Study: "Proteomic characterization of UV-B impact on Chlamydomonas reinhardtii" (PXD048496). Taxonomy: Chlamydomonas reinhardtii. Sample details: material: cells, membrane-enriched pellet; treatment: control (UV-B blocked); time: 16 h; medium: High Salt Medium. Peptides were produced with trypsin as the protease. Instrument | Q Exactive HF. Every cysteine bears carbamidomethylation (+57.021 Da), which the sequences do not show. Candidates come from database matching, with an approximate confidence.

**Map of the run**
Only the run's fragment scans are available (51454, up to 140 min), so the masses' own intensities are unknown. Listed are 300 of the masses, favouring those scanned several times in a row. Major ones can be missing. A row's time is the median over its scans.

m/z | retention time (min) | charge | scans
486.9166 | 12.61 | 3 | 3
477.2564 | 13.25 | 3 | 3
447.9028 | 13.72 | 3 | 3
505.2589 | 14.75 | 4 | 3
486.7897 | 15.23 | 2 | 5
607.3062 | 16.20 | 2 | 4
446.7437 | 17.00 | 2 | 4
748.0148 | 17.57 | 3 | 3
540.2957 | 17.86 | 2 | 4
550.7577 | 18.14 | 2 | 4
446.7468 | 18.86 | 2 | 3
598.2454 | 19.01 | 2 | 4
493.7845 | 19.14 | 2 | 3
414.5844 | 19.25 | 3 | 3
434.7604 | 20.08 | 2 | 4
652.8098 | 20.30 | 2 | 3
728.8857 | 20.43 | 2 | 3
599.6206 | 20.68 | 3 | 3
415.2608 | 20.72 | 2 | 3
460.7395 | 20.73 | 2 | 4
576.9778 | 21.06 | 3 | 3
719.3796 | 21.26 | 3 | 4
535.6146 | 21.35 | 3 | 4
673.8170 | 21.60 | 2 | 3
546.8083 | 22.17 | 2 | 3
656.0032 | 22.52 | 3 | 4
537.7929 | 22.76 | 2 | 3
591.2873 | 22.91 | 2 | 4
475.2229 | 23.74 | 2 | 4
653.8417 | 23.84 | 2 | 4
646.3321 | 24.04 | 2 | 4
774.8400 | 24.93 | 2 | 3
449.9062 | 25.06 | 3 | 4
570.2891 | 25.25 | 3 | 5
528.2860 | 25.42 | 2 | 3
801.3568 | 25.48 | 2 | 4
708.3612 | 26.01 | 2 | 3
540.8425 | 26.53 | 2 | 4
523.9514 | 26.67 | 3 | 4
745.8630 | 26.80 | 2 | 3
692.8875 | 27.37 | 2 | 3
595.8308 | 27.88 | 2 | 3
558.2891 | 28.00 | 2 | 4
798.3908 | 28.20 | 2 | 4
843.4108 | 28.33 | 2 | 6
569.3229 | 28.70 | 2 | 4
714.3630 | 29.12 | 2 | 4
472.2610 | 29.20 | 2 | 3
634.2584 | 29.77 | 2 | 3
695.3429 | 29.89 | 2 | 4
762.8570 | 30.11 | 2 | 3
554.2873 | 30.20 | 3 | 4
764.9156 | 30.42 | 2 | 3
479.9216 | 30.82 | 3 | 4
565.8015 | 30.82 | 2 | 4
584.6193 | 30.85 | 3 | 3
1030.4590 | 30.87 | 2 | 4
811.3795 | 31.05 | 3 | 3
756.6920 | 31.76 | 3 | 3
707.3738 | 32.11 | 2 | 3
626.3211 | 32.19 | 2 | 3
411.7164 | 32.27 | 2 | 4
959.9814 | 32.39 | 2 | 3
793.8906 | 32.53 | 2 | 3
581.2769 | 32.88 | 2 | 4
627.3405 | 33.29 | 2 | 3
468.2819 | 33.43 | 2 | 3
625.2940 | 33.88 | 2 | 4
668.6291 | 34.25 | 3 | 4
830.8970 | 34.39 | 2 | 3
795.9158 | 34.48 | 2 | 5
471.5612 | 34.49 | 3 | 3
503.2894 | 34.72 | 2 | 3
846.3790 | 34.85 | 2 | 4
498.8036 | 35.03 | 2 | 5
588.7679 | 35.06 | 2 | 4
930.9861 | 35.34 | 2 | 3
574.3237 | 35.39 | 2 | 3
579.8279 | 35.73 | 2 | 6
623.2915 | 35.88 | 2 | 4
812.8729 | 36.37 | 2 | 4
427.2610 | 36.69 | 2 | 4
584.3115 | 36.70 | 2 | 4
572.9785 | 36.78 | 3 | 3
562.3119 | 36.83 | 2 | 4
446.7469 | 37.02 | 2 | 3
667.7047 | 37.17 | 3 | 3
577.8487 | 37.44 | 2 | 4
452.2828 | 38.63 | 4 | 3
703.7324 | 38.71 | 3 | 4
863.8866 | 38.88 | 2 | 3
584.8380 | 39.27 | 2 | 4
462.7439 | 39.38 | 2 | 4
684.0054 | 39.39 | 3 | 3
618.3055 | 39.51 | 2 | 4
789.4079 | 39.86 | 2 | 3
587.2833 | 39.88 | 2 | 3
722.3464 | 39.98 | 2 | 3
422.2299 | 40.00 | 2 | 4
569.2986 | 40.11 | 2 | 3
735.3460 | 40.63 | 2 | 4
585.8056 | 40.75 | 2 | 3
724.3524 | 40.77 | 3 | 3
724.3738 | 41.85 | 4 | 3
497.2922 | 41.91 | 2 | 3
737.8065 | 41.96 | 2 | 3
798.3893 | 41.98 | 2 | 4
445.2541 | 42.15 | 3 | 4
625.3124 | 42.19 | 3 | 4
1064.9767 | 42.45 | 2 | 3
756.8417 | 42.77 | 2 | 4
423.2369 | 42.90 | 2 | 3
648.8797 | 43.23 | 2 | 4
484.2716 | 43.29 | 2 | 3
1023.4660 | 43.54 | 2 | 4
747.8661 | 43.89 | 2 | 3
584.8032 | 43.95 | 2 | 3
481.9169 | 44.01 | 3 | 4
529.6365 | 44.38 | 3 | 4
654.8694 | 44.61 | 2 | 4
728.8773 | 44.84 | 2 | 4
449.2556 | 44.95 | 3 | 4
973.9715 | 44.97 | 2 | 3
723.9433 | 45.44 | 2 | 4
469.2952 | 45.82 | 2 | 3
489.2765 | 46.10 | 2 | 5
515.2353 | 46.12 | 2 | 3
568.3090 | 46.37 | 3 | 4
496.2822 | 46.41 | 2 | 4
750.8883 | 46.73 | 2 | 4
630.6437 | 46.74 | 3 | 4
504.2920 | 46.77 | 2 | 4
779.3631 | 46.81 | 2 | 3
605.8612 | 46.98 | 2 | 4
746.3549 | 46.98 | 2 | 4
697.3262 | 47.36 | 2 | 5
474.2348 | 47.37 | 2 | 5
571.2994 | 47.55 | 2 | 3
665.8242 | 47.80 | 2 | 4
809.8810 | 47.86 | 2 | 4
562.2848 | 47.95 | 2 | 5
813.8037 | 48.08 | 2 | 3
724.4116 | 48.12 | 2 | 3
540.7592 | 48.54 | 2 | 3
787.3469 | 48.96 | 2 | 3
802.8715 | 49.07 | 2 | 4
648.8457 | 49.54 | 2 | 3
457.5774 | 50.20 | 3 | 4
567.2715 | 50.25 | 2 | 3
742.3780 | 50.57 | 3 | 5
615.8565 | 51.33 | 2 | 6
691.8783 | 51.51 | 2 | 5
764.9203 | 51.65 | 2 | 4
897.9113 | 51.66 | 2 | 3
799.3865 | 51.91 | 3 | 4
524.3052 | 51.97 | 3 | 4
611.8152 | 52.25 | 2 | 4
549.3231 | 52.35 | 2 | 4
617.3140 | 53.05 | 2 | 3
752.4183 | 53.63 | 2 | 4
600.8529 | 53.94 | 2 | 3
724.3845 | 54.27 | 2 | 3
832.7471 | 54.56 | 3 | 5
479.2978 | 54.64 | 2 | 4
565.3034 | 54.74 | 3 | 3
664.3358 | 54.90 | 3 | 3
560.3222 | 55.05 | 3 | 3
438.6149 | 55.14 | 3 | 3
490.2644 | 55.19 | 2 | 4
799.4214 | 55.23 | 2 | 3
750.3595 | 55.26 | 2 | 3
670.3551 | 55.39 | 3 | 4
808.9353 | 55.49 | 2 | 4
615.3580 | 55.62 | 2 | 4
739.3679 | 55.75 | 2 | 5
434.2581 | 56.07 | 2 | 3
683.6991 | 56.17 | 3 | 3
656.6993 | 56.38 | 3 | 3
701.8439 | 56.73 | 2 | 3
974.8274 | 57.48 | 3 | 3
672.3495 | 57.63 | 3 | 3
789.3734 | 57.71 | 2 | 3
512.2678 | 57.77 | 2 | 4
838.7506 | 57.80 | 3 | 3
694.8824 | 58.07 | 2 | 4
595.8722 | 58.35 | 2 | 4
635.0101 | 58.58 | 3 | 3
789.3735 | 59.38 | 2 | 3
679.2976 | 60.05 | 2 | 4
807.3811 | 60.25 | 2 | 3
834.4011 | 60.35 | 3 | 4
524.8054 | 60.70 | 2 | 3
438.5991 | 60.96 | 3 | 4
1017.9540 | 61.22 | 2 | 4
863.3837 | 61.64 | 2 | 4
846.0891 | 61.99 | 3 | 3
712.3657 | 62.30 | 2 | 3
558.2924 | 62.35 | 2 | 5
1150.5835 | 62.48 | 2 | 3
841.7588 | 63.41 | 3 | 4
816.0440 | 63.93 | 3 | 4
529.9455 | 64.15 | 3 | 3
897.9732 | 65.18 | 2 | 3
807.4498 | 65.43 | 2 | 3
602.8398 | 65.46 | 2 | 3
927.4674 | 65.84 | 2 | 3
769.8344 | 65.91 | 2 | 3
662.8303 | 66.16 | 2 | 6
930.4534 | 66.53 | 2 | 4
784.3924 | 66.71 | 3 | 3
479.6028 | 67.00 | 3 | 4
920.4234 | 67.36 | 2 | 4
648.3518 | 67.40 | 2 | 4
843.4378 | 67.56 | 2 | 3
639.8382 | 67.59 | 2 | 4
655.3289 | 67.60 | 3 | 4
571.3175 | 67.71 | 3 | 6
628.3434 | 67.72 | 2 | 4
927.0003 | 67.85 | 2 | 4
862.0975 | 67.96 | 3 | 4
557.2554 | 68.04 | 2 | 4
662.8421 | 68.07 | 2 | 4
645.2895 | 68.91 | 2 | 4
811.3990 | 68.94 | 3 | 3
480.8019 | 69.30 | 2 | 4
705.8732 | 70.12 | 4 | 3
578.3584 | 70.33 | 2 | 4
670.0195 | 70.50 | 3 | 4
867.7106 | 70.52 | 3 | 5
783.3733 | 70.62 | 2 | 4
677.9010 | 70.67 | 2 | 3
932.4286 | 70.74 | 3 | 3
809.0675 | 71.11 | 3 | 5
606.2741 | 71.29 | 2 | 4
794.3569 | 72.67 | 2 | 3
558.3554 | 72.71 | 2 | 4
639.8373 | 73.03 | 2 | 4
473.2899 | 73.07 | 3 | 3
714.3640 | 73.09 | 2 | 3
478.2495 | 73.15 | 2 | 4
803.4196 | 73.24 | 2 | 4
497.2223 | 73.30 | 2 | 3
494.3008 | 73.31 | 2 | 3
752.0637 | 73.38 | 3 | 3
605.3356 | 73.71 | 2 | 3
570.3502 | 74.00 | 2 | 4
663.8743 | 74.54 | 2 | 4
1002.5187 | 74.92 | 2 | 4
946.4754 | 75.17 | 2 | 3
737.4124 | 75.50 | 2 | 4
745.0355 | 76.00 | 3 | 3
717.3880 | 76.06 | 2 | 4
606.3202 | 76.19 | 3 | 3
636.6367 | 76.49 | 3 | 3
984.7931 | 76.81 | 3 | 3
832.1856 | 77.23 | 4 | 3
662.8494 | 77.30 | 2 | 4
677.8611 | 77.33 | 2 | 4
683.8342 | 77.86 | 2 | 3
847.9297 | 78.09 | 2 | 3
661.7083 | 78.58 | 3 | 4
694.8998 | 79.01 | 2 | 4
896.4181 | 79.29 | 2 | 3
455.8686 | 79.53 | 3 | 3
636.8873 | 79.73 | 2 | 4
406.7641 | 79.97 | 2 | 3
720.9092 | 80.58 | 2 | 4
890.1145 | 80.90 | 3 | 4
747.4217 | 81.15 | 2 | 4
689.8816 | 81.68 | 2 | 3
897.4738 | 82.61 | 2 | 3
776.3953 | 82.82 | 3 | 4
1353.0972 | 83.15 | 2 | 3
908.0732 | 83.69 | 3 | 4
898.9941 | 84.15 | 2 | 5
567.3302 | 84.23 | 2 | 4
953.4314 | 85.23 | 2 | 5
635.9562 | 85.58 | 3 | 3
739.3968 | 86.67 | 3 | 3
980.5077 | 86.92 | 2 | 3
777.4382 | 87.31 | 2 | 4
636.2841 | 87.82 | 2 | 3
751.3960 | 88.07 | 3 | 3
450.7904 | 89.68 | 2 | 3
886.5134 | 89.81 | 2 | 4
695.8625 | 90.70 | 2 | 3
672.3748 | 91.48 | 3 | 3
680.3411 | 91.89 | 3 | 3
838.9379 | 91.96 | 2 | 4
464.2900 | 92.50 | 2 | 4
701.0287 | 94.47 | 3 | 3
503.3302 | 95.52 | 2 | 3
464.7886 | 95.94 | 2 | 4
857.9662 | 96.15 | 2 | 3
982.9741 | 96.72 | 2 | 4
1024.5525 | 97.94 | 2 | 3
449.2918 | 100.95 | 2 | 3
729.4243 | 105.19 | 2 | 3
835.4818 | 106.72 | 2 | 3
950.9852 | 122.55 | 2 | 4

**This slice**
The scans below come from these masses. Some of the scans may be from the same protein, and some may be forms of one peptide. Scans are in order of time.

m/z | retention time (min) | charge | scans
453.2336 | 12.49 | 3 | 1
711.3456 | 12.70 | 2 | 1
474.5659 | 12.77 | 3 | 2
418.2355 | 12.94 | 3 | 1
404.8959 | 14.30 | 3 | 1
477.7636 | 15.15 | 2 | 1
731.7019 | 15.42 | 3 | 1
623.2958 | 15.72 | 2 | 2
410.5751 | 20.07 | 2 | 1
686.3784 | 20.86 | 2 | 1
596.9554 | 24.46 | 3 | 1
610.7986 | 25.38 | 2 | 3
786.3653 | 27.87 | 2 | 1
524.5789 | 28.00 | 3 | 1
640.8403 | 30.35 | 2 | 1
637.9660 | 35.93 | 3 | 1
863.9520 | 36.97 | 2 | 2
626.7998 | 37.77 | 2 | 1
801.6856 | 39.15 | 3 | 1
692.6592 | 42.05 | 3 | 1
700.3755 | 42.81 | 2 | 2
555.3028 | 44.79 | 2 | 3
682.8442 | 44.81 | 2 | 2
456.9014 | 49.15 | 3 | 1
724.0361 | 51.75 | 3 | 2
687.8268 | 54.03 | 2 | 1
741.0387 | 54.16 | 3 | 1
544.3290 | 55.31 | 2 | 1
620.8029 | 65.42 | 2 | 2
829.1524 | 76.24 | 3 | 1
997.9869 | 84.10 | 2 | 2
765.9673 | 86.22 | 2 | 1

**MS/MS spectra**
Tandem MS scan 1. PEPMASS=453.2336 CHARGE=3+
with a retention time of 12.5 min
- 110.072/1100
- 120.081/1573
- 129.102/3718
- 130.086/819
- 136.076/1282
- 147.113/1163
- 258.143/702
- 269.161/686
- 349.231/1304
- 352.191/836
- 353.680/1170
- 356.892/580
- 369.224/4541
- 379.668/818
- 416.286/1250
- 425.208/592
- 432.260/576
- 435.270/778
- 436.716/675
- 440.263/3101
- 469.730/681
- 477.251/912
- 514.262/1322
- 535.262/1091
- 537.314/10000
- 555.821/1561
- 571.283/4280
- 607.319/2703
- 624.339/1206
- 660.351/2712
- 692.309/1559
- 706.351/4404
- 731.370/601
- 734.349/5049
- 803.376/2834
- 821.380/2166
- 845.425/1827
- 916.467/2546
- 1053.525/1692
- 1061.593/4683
Peptide candidates:
  LREDGYSPAPPR - very high
Source protein: Ubiquitin-like domain-containing protein (CHLRE_03g173600v5, A0A2K3DX87)
Explained peaks:
mz,ion
369.224,y(3)
440.263,y(4)
537.314,y(5)
269.161,y(5)++
514.262,b(4)
571.283,b(5)
734.349,b(6)
821.380,b(7)
607.319,y(6)-NH3
803.376,b(7)-H2O
706.351,a(6)
136.076,immonium Y

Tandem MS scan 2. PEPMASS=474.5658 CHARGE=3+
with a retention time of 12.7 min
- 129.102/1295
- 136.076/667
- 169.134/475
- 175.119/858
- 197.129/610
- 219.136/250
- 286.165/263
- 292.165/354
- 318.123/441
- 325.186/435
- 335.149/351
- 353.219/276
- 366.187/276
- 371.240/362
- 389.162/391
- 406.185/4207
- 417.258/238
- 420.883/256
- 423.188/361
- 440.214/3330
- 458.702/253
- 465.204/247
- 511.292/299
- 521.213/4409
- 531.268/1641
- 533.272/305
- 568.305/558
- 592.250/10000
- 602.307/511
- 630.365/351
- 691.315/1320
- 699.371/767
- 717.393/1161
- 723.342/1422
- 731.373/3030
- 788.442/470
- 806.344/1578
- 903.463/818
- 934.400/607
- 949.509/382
Peptide candidates:
  YKPVQDVADACR - very high
Source protein: H(+)-exporting diphosphatase (CHLRE_09g394436v5, A8J0B0)
Explained peaks:
mz,ion
175.119,y(1)
335.149,y(2)
406.185,y(3)
521.213,y(4)
592.250,y(5)
691.315,y(6)
806.344,y(7)
934.400,y(8)
292.165,b(2)
731.373,b(6)
366.187,b(6)++
318.123,y(2)-NH3
389.162,y(3)-NH3
458.702,y(8)-H2O++
169.134,internal PV-CO
197.129,internal PV
325.186,internal PVQ
440.214,internal PVQD
136.076,immonium Y

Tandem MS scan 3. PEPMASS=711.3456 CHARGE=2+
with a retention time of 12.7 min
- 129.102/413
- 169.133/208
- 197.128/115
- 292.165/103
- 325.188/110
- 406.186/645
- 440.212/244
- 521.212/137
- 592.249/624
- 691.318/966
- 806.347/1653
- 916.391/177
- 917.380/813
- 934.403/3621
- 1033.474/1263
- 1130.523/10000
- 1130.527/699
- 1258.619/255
Same neutral mass as scan 2, at another charge and at about the same time. Recurring here: that scan's b(2), y(3), y(4), y(5), y(6), y(7) and y(8).
Peptide candidates:
  YKPVQDVADACR - very high
Source protein: H(+)-exporting diphosphatase (CHLRE_09g394436v5, A8J0B0)
Explained peaks:
mz,ion
406.186,y(3)
521.212,y(4)
592.249,y(5)
691.318,y(6)
806.347,y(7)
934.403,y(8)
1033.474,y(9)
1130.527,y(10)
1258.619,y(11)
292.165,b(2)
916.391,y(8)-H2O
917.380,y(8)-NH3
169.133,internal PV-CO
197.128,internal PV
325.188,internal PVQ
440.212,internal PVQD

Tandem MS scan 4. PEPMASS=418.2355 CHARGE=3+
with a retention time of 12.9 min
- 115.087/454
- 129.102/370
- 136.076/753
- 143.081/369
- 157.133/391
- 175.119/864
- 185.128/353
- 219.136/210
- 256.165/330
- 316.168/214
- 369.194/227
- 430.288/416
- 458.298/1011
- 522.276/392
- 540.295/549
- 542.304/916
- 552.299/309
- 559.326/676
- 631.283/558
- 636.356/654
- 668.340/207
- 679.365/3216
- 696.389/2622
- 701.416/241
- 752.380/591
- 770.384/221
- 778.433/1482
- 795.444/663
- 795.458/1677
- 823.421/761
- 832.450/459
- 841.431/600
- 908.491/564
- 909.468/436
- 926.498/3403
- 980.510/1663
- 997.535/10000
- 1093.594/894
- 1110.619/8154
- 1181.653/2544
Peptide candidates:
  AALAMVHEVRR - very high
Source protein: H(+)-exporting diphosphatase (CHLRE_09g394436v5, A8J0B0)
Explained peaks:
mz,ion
175.119,y(1)
430.288,y(3)
559.326,y(4)
696.389,y(5)
795.458,y(6)
926.498,y(7)
997.535,y(8)
1110.619,y(9)
1181.653,y(10)
143.081,b(2)
256.165,b(3)
542.304,y(4)-NH3
679.365,y(5)-NH3
778.433,y(6)-NH3
908.491,y(7)-H2O
909.468,y(7)-NH3
980.510,y(8)-NH3
1093.594,y(9)-NH3
115.087,a(2)
157.133,internal AL-CO
185.128,internal AL
316.168,internal LAM
522.276,internal HEVR

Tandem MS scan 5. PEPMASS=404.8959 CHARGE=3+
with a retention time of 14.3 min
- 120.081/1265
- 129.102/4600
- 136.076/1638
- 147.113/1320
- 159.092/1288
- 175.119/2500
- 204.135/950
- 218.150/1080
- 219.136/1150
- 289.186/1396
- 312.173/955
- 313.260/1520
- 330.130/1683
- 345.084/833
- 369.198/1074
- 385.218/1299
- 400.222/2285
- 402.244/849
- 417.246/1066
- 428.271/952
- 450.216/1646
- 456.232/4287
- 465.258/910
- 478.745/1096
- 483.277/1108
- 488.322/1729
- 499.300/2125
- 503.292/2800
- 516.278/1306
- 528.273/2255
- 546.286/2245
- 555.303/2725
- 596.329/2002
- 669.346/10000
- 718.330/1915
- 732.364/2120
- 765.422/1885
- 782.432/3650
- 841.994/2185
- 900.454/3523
Peptide candidates:
  ALKPAWEQAAK - very high
Source protein: protein disulfide-isomerase (CHLRE_07g328150v5, A8IHI1)
Explained peaks:
mz,ion
147.113,y(1)
218.150,y(2)
289.186,y(3)
417.246,y(4)
546.286,y(5)
732.364,y(6)
900.454,y(8)
129.102,y(1)-H2O
400.222,y(4)-NH3
528.273,y(5)-H2O
159.092,immonium W
Likely co-fragmented peptide: VDDVINVSGHR/3 at m/z 404.21, with y(1) 175.119, b(3) 330.130, y(3) 369.198, y(4) 456.232, y(6) 669.346

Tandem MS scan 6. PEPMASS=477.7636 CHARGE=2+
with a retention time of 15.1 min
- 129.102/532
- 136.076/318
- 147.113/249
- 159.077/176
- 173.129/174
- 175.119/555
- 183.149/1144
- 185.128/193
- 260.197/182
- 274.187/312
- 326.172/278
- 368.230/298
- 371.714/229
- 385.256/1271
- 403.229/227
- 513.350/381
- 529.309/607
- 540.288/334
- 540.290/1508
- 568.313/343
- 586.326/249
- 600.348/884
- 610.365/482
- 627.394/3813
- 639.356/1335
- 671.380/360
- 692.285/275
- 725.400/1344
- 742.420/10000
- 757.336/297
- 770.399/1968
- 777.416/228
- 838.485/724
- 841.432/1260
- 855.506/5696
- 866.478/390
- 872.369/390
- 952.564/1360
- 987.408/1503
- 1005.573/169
Peptide candidates:
  LAMVHEVR - high
Source protein: H(+)-exporting diphosphatase (CHLRE_09g394436v5, A8J0B0)
Explained peaks:
mz,ion
175.119,y(1)
274.187,y(2)
403.229,y(3)
540.288,y(4)
639.356,y(5)
770.399,y(6)
841.432,y(7)
185.128,b(2)

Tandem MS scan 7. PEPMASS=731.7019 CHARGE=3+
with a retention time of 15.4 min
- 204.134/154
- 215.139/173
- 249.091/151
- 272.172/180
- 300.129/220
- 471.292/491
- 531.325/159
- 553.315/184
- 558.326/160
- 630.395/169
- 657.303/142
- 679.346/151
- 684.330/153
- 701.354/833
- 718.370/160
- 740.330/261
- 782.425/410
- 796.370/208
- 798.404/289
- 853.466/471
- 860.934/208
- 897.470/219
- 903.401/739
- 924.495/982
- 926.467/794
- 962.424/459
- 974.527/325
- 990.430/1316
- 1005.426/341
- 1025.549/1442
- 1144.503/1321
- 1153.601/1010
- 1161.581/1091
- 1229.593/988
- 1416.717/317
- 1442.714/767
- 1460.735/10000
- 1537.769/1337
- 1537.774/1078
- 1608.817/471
Peptide candidates:
  ELAAAEAPSAEQTAATQHQLR - high
Source protein: Ubiquitin-like domain-containing protein (CHLRE_03g173600v5, A0A2K3DX87)
Explained peaks:
mz,ion
553.315,y(4)
782.425,y(6)
853.466,y(7)
924.495,y(8)
1025.549,y(9)
1153.601,y(10)
1537.774,y(14)
1608.817,y(15)
215.139,a(2)

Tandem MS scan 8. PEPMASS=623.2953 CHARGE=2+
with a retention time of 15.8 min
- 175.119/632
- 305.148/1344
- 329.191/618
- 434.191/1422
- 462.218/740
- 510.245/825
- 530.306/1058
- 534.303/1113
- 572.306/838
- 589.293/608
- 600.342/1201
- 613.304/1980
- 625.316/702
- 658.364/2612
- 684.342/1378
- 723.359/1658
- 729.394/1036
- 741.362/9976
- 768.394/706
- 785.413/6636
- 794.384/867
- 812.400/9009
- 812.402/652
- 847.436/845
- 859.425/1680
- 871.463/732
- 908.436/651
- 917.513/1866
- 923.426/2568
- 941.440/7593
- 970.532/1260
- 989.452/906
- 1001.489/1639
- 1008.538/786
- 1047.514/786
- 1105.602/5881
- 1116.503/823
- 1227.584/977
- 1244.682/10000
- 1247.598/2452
Peptide candidates:
  [Formyl]-YIEAGATEHAR - moderate
Source protein: H(+)-exporting diphosphatase (CHLRE_09g394436v5, A8J0B0), if the peptide is right
Explained peaks:
mz,ion
175.119,y(1)
613.304,y(5)
684.342,y(6)
741.362,y(7)
812.400,y(8)
941.440,y(9)
305.148,b(2)
434.191,b(3)
723.359,y(7)-H2O
794.384,y(8)-H2O
923.426,y(9)-H2O
462.218,y(9)-H2O++

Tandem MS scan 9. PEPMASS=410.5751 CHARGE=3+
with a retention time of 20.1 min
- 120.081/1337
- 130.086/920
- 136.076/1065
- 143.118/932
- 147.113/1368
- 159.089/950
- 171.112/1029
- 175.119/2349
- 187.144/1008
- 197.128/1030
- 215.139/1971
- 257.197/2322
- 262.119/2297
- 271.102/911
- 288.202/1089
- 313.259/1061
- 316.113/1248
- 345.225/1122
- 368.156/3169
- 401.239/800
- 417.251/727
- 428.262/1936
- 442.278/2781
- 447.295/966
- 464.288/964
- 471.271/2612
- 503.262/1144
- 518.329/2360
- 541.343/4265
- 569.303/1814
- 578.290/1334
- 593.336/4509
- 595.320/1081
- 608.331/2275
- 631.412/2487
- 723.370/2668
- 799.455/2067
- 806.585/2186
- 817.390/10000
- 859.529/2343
Peptide candidates:
  VAAEDLLATAKK - very high
Source protein: Inositol-1-monophosphatase (CHLRE_02g085900v5, A8I8K4)
Explained peaks:
mz,ion
147.113,y(1)
447.295,y(4)
518.329,y(5)
631.412,y(6)
859.529,y(8)
171.112,b(2)
130.086,y(1)-NH3
257.197,y(2)-H2O
143.118,a(2)

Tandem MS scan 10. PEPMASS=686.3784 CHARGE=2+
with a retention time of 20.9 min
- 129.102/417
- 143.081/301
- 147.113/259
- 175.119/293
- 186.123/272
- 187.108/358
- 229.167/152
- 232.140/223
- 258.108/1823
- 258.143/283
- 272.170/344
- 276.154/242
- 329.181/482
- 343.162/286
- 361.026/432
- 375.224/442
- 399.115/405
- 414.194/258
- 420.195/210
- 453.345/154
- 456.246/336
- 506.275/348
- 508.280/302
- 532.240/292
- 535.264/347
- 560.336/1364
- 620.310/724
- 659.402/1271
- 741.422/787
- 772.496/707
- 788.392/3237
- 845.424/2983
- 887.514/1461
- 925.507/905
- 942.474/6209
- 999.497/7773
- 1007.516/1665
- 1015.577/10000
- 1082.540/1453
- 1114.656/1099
Peptide candidates:
  AADVGADLVGKVEK - very high
Source protein: H(+)-exporting diphosphatase (CHLRE_09g394436v5, A8J0B0)
Explained peaks:
mz,ion
147.113,y(1)
276.154,y(2)
375.224,y(3)
560.336,y(5)
659.402,y(6)
772.496,y(7)
887.514,y(8)
1015.577,y(10)
1114.656,y(11)
143.081,b(2)
258.108,b(3)
414.194,b(5)
129.102,y(1)-H2O
258.143,y(2)-H2O
343.162,internal ADVG
Likely co-fragmented peptide: LLM[Oxidation]GPGPANAYPR/2 at m/z 686.85, with y(1) 175.119, y(2) 272.170, y(5) 620.310, y(8) 845.424, y(9) 942.474, y(10) 999.497

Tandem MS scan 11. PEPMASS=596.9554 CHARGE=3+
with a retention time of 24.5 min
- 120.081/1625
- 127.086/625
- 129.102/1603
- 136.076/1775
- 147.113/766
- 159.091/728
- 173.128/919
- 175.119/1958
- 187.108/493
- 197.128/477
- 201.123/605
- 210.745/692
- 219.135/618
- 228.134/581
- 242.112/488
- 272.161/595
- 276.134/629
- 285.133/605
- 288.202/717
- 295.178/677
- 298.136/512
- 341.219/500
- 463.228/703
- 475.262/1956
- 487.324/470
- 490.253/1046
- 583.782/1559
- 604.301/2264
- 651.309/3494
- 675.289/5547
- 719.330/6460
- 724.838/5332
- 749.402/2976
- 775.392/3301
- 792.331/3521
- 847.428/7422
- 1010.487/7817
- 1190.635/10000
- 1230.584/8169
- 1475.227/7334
Peptide candidates:
  GPSVFAGYYKDEAQTR - very high
Source protein: Long-chain-fatty-acid--CoA ligase (CHLRE_12g507400v5, A0A2K3D2U0)
Explained peaks:
mz,ion
175.119,y(1)
475.262,y(4)
604.301,y(5)
719.330,y(6)
847.428,y(7)
1010.487,y(8)
1230.584,y(10)
651.309,y(11)++
724.838,y(12)++
242.112,b(3)
127.086,a(2)
187.108,internal SV
276.134,internal FAG
120.081,immonium F
136.076,immonium Y

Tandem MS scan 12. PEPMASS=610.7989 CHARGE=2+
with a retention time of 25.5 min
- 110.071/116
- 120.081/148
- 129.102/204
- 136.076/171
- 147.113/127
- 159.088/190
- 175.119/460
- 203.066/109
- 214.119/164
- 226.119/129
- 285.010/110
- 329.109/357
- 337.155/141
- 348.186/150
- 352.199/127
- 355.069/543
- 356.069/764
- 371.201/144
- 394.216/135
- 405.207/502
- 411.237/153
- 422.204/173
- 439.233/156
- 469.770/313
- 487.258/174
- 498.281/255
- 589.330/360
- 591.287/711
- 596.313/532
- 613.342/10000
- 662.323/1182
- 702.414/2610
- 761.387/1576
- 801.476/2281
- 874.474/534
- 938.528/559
Peptide candidates:
  DSGSIVAWGNSK - very high
Source protein: protein disulfide-isomerase (CHLRE_07g328150v5, A8IHI1)
Explained peaks:
mz,ion
147.113,y(1)
348.186,y(3)
405.207,y(4)
591.287,y(5)
662.323,y(6)
761.387,y(7)
874.474,y(8)
203.066,b(2)
129.102,y(1)-H2O
329.109,b(4)-H2O

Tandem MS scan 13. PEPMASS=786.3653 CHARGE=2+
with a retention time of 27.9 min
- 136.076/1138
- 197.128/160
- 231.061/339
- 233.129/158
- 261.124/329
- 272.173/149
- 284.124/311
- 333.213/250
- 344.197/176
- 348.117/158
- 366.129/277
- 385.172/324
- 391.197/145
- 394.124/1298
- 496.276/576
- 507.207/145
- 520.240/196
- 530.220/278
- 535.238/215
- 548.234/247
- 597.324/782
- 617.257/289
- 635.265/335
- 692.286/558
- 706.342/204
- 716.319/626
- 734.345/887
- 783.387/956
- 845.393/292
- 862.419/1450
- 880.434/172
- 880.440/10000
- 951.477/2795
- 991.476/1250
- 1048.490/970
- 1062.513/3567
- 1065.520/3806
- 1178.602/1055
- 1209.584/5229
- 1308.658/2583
Peptide candidates:
  DDYLNAPGETYSVK - very high
Source protein: Plastocyanin, chloroplastic (PETE, P18068)
Explained peaks:
mz,ion
333.213,y(3)
496.276,y(4)
597.324,y(5)
783.387,y(7)
880.440,y(8)
951.477,y(9)
1065.520,y(10)
1178.602,y(11)
231.061,b(2)
394.124,b(3)
507.207,b(4)
692.286,b(6)
1048.490,y(10)-NH3
366.129,a(3)
284.124,internal PGE
385.172,internal PGET
391.197,internal YLN
548.234,internal PGETY
635.265,internal PGETYS
136.076,immonium Y

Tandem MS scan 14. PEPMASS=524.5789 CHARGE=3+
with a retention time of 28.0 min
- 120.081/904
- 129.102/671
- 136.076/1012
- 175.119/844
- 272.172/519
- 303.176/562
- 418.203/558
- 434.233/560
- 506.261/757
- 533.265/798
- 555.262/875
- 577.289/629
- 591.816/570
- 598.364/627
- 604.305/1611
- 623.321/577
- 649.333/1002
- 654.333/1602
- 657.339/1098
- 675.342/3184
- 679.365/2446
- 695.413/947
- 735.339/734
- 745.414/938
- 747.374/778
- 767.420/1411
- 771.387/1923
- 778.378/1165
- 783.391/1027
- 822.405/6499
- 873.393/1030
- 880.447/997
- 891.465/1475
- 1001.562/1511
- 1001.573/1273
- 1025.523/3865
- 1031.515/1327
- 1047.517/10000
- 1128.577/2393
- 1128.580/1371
Peptide candidates:
  DDYLNAPGETYSVK - low
Source protein: Plastocyanin, chloroplastic (PETE, P18068), if the peptide is right
Explained peaks:
mz,ion
783.391,y(7)
880.447,y(8)
533.265,y(10)++
129.102,y(1)-H2O
1047.517,y(10)-H2O
136.076,immonium Y

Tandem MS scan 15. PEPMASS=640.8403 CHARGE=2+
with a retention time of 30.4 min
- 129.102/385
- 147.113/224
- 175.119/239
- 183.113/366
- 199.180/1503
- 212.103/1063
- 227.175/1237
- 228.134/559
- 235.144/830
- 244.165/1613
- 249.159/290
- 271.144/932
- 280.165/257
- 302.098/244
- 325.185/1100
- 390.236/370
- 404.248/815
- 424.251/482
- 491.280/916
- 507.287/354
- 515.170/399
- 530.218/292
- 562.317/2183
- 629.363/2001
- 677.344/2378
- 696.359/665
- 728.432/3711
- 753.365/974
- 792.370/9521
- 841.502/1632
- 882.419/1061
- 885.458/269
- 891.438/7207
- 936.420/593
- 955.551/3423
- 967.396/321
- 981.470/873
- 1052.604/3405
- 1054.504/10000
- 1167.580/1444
Peptide candidates:
  LLYVDDASGSIK - very high
Source protein: protein disulfide-isomerase (CHLRE_07g328150v5, A8IHI1)
Explained peaks:
mz,ion
147.113,y(1)
404.248,y(4)
491.280,y(5)
562.317,y(6)
677.344,y(7)
792.370,y(8)
891.438,y(9)
1054.504,y(10)
1167.580,y(11)
227.175,b(2)
390.236,b(3)
129.102,y(1)-H2O
199.180,a(2)
302.098,internal DDA
Likely co-fragmented peptide: LNPNIVGQSIPK/2 at m/z 640.37, with b(2) 228.134, y(2) 244.165, b(3) 325.185, y(6) 629.363, y(7) 728.432, y(9) 955.551, y(10) 1052.604

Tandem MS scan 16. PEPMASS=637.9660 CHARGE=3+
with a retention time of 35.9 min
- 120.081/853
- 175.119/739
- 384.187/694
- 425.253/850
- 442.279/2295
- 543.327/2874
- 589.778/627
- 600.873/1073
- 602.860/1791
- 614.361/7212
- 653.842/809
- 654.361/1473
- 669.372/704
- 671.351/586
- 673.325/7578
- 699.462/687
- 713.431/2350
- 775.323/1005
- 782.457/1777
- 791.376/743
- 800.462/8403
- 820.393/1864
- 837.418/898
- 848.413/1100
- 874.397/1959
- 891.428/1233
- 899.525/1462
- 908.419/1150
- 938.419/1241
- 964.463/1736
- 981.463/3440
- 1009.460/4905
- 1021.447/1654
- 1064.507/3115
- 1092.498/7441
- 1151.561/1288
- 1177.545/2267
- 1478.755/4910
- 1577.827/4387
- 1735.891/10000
Peptide candidates:
  DTESARDVFAFGGSAPER - high
Source protein: Lhc-like protein Lhl1 (Lhl1, Q5W9T4)
Explained peaks:
mz,ion
175.119,y(1)
673.325,y(7)
820.393,y(8)
891.428,y(9)
848.413,y(16)++
775.323,b(7)
874.397,b(8)
1021.447,b(9)
1092.498,b(10)
384.187,y(3)-NH3
1064.507,a(10)
120.081,immonium F

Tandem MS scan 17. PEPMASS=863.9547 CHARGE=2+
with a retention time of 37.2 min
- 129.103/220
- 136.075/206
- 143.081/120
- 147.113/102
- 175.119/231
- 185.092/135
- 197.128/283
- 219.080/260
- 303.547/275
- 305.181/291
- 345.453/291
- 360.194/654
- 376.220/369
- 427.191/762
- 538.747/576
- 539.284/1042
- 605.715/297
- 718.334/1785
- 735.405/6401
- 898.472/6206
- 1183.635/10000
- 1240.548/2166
Peptide candidates:
  AASNTVATIYPVYASAK - very high
Source protein: HVA22-like protein (CHLRE_17g696850v5, A0A2K3CNN3)
Explained peaks:
mz,ion
147.113,y(1)
305.181,y(3)
376.220,y(4)
539.284,y(5)
735.405,y(7)
898.472,y(8)
1183.635,y(11)
143.081,b(2)
129.103,y(1)-H2O
427.191,b(5)-H2O
197.128,internal PV
360.194,internal YPV
136.075,immonium Y

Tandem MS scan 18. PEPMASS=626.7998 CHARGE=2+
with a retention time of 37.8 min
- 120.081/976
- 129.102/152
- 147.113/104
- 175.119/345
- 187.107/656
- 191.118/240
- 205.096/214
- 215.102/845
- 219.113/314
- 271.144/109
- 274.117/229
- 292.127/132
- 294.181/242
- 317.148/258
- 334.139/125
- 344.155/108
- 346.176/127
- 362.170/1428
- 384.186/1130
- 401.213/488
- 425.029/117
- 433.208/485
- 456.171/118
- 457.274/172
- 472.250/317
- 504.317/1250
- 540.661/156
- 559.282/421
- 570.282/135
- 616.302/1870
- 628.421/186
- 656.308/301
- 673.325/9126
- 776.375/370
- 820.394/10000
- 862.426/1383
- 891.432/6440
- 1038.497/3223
Compared with scan 16, this peptide measures about 659.29 Da lighter. Recurring here: that scan's y(1), y(7), y(8) and y(9). Shifted by that mass: that scan's b(8) to 215.102 (b(2) here), b(10) to 433.208 (b(4) here).
Peptide candidates:
  DVFAFGGSAPER - very high
Source protein: Lhc-like protein Lhl1 (Lhl1, Q5W9T4)
Explained peaks:
mz,ion
175.119,y(1)
401.213,y(3)
472.250,y(4)
559.282,y(5)
616.302,y(6)
673.325,y(7)
820.394,y(8)
891.432,y(9)
1038.497,y(10)
215.102,b(2)
362.170,b(3)
433.208,b(4)
384.186,y(3)-NH3
187.107,a(2)
191.118,internal FA-CO
205.096,internal FG
219.113,internal FA
120.081,immonium F

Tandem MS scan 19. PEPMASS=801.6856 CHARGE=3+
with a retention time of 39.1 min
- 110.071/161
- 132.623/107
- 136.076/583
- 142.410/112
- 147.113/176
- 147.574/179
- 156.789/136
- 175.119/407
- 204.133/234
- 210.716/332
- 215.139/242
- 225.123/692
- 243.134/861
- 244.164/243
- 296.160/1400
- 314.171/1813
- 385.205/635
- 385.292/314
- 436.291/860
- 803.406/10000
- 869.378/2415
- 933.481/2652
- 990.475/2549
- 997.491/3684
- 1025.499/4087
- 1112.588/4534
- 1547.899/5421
Peptide candidates:
  [Formyl]-LTAAGEYGYYCEPHQGAGM[Oxidation]VGK - low
Source protein: Plastocyanin, chloroplastic (PETE, P18068), if the peptide is right
Explained peaks:
mz,ion
147.113,y(1)
204.133,y(2)
997.491,y(10)
243.134,b(2)
314.171,b(3)
385.205,b(4)
225.123,b(2)-H2O
296.160,b(3)-H2O
215.139,a(2)
110.071,immonium H
136.076,immonium Y

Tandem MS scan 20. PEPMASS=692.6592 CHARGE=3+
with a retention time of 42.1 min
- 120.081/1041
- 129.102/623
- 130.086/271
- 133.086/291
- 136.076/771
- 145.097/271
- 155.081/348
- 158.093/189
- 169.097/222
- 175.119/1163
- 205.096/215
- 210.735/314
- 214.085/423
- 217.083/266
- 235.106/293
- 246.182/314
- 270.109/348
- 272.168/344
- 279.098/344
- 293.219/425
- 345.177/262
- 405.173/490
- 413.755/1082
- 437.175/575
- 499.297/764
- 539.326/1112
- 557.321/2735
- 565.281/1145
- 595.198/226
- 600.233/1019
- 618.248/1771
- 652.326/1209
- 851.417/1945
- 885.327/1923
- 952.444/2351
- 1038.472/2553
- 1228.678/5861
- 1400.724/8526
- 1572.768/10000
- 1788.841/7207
Peptide candidates:
  ATDSEGDGDLSSDRIPWVR - very high
Source protein: Thioesterase domain-containing protein (CHLRE_16g677250v5, A0A2K3CVA8)
Explained peaks:
mz,ion
175.119,y(1)
557.321,y(4)
413.755,y(6)++
1228.678,y(10)
1400.724,y(12)
1572.768,y(14)
851.417,y(15)++
1788.841,y(16)
952.444,y(17)++
158.093,y(1)-NH3
155.081,b(2)-H2O
270.109,b(3)-H2O
145.097,a(2)
217.083,internal TD

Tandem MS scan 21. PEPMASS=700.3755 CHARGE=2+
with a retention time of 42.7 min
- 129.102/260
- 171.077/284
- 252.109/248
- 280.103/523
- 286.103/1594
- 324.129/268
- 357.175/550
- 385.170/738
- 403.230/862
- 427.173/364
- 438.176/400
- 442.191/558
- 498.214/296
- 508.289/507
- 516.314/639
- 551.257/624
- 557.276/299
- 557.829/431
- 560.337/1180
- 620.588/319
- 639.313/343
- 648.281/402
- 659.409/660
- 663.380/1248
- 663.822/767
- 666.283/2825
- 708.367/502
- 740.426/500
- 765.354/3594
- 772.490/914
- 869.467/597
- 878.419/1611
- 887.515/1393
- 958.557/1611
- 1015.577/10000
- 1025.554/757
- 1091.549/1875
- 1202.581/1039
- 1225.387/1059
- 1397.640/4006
Relative to scan 10, this peptide measures about 27.99 Da heavier. Shared peaks include that scan's y(5), y(6), y(7), y(8) and y(10). Shifted by that mass: that scan's b(2) to 171.077, b(3) to 286.103, b(5) to 442.191.
Peptide candidates:
  [Formyl]-AADVGADLVGKVEK - moderate
Source protein: H(+)-exporting diphosphatase (CHLRE_09g394436v5, A8J0B0), if the peptide is right
Explained peaks:
mz,ion
560.337,y(5)
659.409,y(6)
772.490,y(7)
887.515,y(8)
958.557,y(9)
1015.577,y(10)
508.289,y(10)++
557.829,y(11)++
171.077,b(2)
286.103,b(3)
385.170,b(4)
442.191,b(5)
129.102,y(1)-H2O
357.175,a(4)

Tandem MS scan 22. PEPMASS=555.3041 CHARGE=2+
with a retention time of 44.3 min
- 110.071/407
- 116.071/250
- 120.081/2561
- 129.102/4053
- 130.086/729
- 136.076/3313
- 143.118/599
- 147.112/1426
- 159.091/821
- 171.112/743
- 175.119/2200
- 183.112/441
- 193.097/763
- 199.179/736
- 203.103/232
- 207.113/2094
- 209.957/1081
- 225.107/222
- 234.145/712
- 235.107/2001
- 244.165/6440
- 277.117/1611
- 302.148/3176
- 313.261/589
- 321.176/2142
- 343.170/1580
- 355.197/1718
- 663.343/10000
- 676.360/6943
Peptide candidates:
  YALVWGVSSK - high
Source protein: Uncharacterized protein (CHLRE_01g058886v5, A0A2K3E8F6)
Explained peaks:
mz,ion
147.112,y(1)
234.145,y(2)
321.176,y(3)
663.343,y(6)
235.107,b(2)
129.102,y(1)-H2O
130.086,y(1)-NH3
207.113,a(2)
136.076,immonium Y
159.091,immonium W

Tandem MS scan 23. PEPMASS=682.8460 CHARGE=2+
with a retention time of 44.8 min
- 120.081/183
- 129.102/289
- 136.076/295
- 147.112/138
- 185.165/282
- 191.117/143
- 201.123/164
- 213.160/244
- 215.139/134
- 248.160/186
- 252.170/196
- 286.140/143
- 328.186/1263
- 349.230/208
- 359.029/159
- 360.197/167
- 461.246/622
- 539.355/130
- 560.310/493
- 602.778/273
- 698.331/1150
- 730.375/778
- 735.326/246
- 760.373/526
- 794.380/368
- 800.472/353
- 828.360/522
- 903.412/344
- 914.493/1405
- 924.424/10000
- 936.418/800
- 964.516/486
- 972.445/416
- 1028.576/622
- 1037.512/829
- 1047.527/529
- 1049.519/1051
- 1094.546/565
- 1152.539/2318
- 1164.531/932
Peptide candidates:
  LVDIPEMGYTAR - high
Source protein: Long-chain-fatty-acid--CoA ligase (CHLRE_12g507400v5, A0A2K3D2U0)
Explained peaks:
mz,ion
698.331,y(6)
924.424,y(8)
1037.512,y(9)
1152.539,y(10)
213.160,b(2)
328.186,b(3)
185.165,a(2)
136.076,immonium Y

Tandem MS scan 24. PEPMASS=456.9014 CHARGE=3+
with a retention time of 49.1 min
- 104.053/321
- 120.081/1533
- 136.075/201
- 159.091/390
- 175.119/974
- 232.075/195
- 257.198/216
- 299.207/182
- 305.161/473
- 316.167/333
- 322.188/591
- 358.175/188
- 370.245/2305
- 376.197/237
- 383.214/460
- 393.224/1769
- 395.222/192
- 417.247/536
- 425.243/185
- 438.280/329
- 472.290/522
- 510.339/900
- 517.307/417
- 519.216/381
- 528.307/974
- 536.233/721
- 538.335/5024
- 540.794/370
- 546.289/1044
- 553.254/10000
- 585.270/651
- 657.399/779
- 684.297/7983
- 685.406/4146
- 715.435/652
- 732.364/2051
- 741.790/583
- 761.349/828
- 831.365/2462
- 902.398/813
Peptide candidates:
  KGIAPAFMCAFR - very high
Source protein: H(+)-exporting diphosphatase (CHLRE_09g394436v5, A8J0B0)
Explained peaks:
mz,ion
175.119,y(1)
322.188,y(2)
393.224,y(3)
553.254,y(4)
684.297,y(5)
831.365,y(6)
902.398,y(7)
299.207,b(3)
370.245,b(4)
538.335,b(6)
685.406,b(7)
305.161,y(2)-NH3
376.197,y(3)-NH3
536.233,y(4)-NH3
510.339,a(6)
232.075,internal CA
316.167,internal PAF
104.053,immonium M
120.081,immonium F

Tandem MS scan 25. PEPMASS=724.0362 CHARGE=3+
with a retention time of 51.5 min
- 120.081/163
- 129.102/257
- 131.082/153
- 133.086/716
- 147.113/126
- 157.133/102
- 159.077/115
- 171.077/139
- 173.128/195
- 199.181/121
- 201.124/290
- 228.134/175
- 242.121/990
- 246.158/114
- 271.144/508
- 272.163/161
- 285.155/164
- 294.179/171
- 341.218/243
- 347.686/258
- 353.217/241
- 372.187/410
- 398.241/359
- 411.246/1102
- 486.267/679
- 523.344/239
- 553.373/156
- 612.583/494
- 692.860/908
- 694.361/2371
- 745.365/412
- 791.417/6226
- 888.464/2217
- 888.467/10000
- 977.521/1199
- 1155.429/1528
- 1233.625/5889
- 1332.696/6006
Peptide candidates:
  SATSPFQLVSTYPPPADHVR - high
Source protein: Long-chain-fatty-acid--CoA ligase (CHLRE_12g507400v5, A0A2K3D2U0)
Explained peaks:
mz,ion
411.246,y(3)
694.361,y(6)
347.686,y(6)++
791.417,y(7)
888.467,y(8)
159.077,b(2)
131.082,a(2)
341.218,internal QLV
486.267,internal PFQL
120.081,immonium F

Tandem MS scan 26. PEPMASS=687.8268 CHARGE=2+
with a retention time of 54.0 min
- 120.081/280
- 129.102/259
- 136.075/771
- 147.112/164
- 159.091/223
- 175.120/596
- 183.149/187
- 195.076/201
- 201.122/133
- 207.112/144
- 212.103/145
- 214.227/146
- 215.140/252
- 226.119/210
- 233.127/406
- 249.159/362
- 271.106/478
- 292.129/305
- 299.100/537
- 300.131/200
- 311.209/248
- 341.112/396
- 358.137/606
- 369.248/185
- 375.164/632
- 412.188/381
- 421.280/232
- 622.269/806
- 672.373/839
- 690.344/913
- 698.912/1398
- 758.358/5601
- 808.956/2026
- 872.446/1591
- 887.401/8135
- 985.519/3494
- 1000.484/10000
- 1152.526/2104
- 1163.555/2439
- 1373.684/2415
Peptide candidates:
  NPYIEAWYYR - very high
Source protein: Mitochondrial NADH:ubiquinone oxidoreductase 13 kDa subunit (CHLRE_03g204650v5, Q6QIV9)
Explained peaks:
mz,ion
175.120,y(1)
758.358,y(5)
887.401,y(6)
1000.484,y(7)
1163.555,y(8)
212.103,b(2)
375.164,b(3)
195.076,b(2)-NH3
358.137,b(3)-NH3
136.075,immonium Y
159.091,immonium W

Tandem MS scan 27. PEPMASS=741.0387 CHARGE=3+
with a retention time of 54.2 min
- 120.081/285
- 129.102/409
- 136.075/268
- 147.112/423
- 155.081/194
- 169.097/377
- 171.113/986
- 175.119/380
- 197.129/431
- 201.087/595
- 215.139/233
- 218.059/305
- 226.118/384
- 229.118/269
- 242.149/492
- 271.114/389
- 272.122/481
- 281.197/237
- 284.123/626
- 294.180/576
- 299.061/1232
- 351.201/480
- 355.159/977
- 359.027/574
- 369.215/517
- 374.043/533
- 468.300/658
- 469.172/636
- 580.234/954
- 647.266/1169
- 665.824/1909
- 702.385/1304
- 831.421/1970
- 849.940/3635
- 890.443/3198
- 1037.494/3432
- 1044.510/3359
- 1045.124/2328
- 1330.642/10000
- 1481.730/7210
Peptide candidates:
  APGEPAPVTAPGHDEVFLGFGR - high
Source protein: Elongation factor Tu, chloroplastic (CHLRE_13g564950v5, A0A2K3CZ67)
Explained peaks:
mz,ion
175.119,y(1)
1330.642,y(12)
665.824,y(12)++
849.940,y(16)++
169.097,b(2)
226.118,b(3)
355.159,b(4)
284.123,internal PGE
120.081,immonium F

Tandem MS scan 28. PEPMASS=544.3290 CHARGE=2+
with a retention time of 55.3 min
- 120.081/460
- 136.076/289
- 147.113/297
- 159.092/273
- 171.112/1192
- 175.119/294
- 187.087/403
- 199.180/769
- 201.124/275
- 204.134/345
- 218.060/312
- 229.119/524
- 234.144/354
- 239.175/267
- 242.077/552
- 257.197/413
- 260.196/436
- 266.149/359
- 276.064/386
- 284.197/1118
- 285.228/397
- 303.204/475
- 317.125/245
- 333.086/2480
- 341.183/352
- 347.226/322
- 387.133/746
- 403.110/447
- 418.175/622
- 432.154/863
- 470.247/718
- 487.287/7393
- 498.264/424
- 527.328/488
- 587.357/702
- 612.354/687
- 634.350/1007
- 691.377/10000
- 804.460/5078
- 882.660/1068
Peptide candidates:
  VALIGFPSVGK - very high
Source protein: Uncharacterized protein (CHLRE_01g058886v5, A0A2K3E8F6)
Explained peaks:
mz,ion
147.113,y(1)
204.134,y(2)
303.204,y(3)
487.287,y(5)
634.350,y(6)
691.377,y(7)
804.460,y(8)
171.112,b(2)
284.197,b(3)
341.183,internal PSVG
120.081,immonium F

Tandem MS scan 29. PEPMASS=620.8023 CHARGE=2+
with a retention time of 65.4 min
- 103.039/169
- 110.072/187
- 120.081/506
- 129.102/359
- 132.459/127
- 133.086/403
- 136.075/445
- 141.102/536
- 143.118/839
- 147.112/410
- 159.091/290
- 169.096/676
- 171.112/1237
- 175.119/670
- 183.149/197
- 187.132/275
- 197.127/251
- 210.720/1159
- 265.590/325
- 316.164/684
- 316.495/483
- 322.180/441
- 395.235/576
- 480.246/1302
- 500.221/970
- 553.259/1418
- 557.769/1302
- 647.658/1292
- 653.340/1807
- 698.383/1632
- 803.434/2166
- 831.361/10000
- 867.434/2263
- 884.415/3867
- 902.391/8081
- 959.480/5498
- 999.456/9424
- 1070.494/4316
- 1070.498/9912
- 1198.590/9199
Compared with scan 24, this peptide measures about 128.09 Da lighter. Recurring here: scan 24's y(1), y(4), y(6) and y(7). Shifted by that mass: scan 24's b(3) to 171.112 (b(2) here).
Peptide candidates:
  GIAPAFMCAFR - very high
Source protein: H(+)-exporting diphosphatase (CHLRE_09g394436v5, A8J0B0)
Explained peaks:
mz,ion
175.119,y(1)
553.259,y(4)
831.361,y(6)
902.391,y(7)
999.456,y(8)
500.221,y(8)++
1070.494,y(9)
171.112,b(2)
143.118,a(2)
141.102,internal AP-CO
169.096,internal AP
316.164,internal PAF
120.081,immonium F

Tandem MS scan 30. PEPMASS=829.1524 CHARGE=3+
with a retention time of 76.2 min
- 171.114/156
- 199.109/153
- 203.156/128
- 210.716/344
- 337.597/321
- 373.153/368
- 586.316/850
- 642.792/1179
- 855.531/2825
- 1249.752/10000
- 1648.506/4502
Peptide candidates:
  AALATGTAAPVAVAAPTPVPVAASLGLK - low
Source protein: HVA22-like protein (CHLRE_17g696850v5, A0A2K3CNN3), if the peptide is right
Explained peaks:
mz,ion
855.531,y(9)
1249.752,y(13)
586.316,b(7)
171.114,internal VA
199.109,internal PT

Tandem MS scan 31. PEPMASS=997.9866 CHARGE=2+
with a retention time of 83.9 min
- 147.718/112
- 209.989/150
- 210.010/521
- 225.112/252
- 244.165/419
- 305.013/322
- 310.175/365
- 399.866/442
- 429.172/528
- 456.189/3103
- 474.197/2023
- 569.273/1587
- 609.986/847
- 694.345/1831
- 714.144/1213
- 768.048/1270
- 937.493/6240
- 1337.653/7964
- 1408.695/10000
Peptide candidates:
  [Gln->pyro-Glu]-QFNTIAGLMEGTARPDYK - low
Source protein: H(+)-exporting diphosphatase (CHLRE_09g394436v5, A8J0B0), if the peptide is right
Explained peaks:
mz,ion
310.175,y(2)
1337.653,y(12)
1408.695,y(13)
474.197,b(4)
456.189,b(4)-H2O
569.273,b(5)-H2O

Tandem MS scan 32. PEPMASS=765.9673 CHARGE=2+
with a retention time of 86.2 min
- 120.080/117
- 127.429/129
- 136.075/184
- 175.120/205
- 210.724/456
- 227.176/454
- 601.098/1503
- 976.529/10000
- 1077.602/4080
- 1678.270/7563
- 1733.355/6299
Peptide candidates:
  ILLLTPPPVWAPGR at M+1 - high
Source protein: SGNH hydrolase-type esterase domain-containing protein (CHLRE_09g399073v5, A0A2K3DCZ8)
Explained peaks:
mz,ion
175.120,y(1)
976.529,y(9)
1077.602,y(10)
227.176,b(2)

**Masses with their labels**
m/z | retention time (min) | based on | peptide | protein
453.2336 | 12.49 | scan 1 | LREDGYSPAPPR | Ubiquitin-like domain-containing protein (A0A2K3DX87)
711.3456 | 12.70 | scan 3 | YKPVQDVADACR | H(+)-exporting diphosphatase (A8J0B0)
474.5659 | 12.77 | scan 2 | YKPVQDVADACR | H(+)-exporting diphosphatase (A8J0B0)
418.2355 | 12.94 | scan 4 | AALAMVHEVRR | H(+)-exporting diphosphatase (A8J0B0)
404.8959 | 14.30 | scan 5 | ALKPAWEQAAK | protein disulfide-isomerase (A8IHI1)
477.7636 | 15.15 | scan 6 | LAMVHEVR | H(+)-exporting diphosphatase (A8J0B0)
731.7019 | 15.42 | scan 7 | ELAAAEAPSAEQTAATQHQLR | Ubiquitin-like domain-containing protein (A0A2K3DX87)
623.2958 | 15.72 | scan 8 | [Formyl]-YIEAGATEHAR (uncertain) | H(+)-exporting diphosphatase (A8J0B0), if the peptide is right
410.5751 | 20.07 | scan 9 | VAAEDLLATAKK | Inositol-1-monophosphatase (A8I8K4)
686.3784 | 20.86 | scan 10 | AADVGADLVGKVEK | H(+)-exporting diphosphatase (A8J0B0)
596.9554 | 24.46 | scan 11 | GPSVFAGYYKDEAQTR | Long-chain-fatty-acid--CoA ligase (A0A2K3D2U0)
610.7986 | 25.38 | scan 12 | DSGSIVAWGNSK | protein disulfide-isomerase (A8IHI1)
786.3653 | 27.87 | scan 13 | DDYLNAPGETYSVK | PETE
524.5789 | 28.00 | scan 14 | DDYLNAPGETYSVK (uncertain) | PETE, if the peptide is right
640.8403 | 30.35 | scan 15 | LLYVDDASGSIK | protein disulfide-isomerase (A8IHI1)
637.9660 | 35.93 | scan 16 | DTESARDVFAFGGSAPER | Lhl1
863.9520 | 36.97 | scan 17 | AASNTVATIYPVYASAK | HVA22-like protein (A0A2K3CNN3)
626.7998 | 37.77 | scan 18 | DVFAFGGSAPER | Lhl1
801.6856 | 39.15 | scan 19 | [Formyl]-LTAAGEYGYYCEPHQGAGM[Oxidation]VGK (only a guess) | PETE, if the peptide is right
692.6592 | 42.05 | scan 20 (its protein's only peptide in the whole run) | ATDSEGDGDLSSDRIPWVR | Thioesterase domain-containing protein (A0A2K3CVA8) (rests on one peptide)
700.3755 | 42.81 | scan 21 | [Formyl]-AADVGADLVGKVEK (uncertain) | H(+)-exporting diphosphatase (A8J0B0), if the peptide is right
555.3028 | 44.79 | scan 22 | YALVWGVSSK | Uncharacterized protein (A0A2K3E8F6)
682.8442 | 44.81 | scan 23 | LVDIPEMGYTAR | Long-chain-fatty-acid--CoA ligase (A0A2K3D2U0)
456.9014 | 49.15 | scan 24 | KGIAPAFMCAFR | H(+)-exporting diphosphatase (A8J0B0)
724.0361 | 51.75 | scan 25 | SATSPFQLVSTYPPPADHVR | Long-chain-fatty-acid--CoA ligase (A0A2K3D2U0)
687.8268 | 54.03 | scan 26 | NPYIEAWYYR | Mitochondrial NADH:ubiquinone oxidoreductase 13 kDa subunit (Q6QIV9)
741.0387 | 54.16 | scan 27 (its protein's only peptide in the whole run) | APGEPAPVTAPGHDEVFLGFGR | Elongation factor Tu, chloroplastic (A0A2K3CZ67) (rests on one peptide)
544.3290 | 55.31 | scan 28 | VALIGFPSVGK | Uncharacterized protein (A0A2K3E8F6)
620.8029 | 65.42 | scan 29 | GIAPAFMCAFR | H(+)-exporting diphosphatase (A8J0B0)
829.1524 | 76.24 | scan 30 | AALATGTAAPVAVAAPTPVPVAASLGLK (uncertain) | HVA22-like protein (A0A2K3CNN3), if the peptide is right
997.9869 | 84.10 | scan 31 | [Gln->pyro-Glu]-QFNTIAGLMEGTARPDYK (uncertain) | H(+)-exporting diphosphatase (A8J0B0), if the peptide is right
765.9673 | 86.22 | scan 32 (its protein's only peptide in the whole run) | ILLLTPPPVWAPGR at M+1 | SGNH hydrolase-type esterase domain-containing protein (A0A2K3DCZ8) (rests on one peptide)

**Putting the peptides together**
- Scans 1 and 7: 2 peptides of Ubiquitin-like domain-containing protein (CHLRE_03g173600v5, A0A2K3DX87). These scans cover residues 189-200 and 367-387 of its 1378 residues.
- Scans 2, 3, 4, 6, 10, 24 and 29: 6 peptides of H(+)-exporting diphosphatase (CHLRE_09g394436v5, A8J0B0). These scans cover residues 159-170, 233-246, 419-430 and 591-601 of its 763 residues. Scans 8, 21 and 31 may belong here too.
- Scans 5, 12 and 15: 3 peptides of protein disulfide-isomerase (CHLRE_07g328150v5, A8IHI1). These scans cover residues 64-74, 107-118 and 269-280 of its 453 residues.
- Scans 11, 23 and 25: 3 peptides of Long-chain-fatty-acid--CoA ligase (CHLRE_12g507400v5, A0A2K3D2U0). These scans cover residues 66-85, 488-499 and 512-527 of its 700 residues.
- Scans 16 and 18: 2 peptides of Lhc-like protein Lhl1 (Lhl1, Q5W9T4). These scans cover residues 45-62 of its 175 residues.
- Scans 22 and 28: 2 peptides of Uncharacterized protein (CHLRE_01g058886v5, A0A2K3E8F6). These scans cover residues 65-75 and 335-344 of its 400 residues.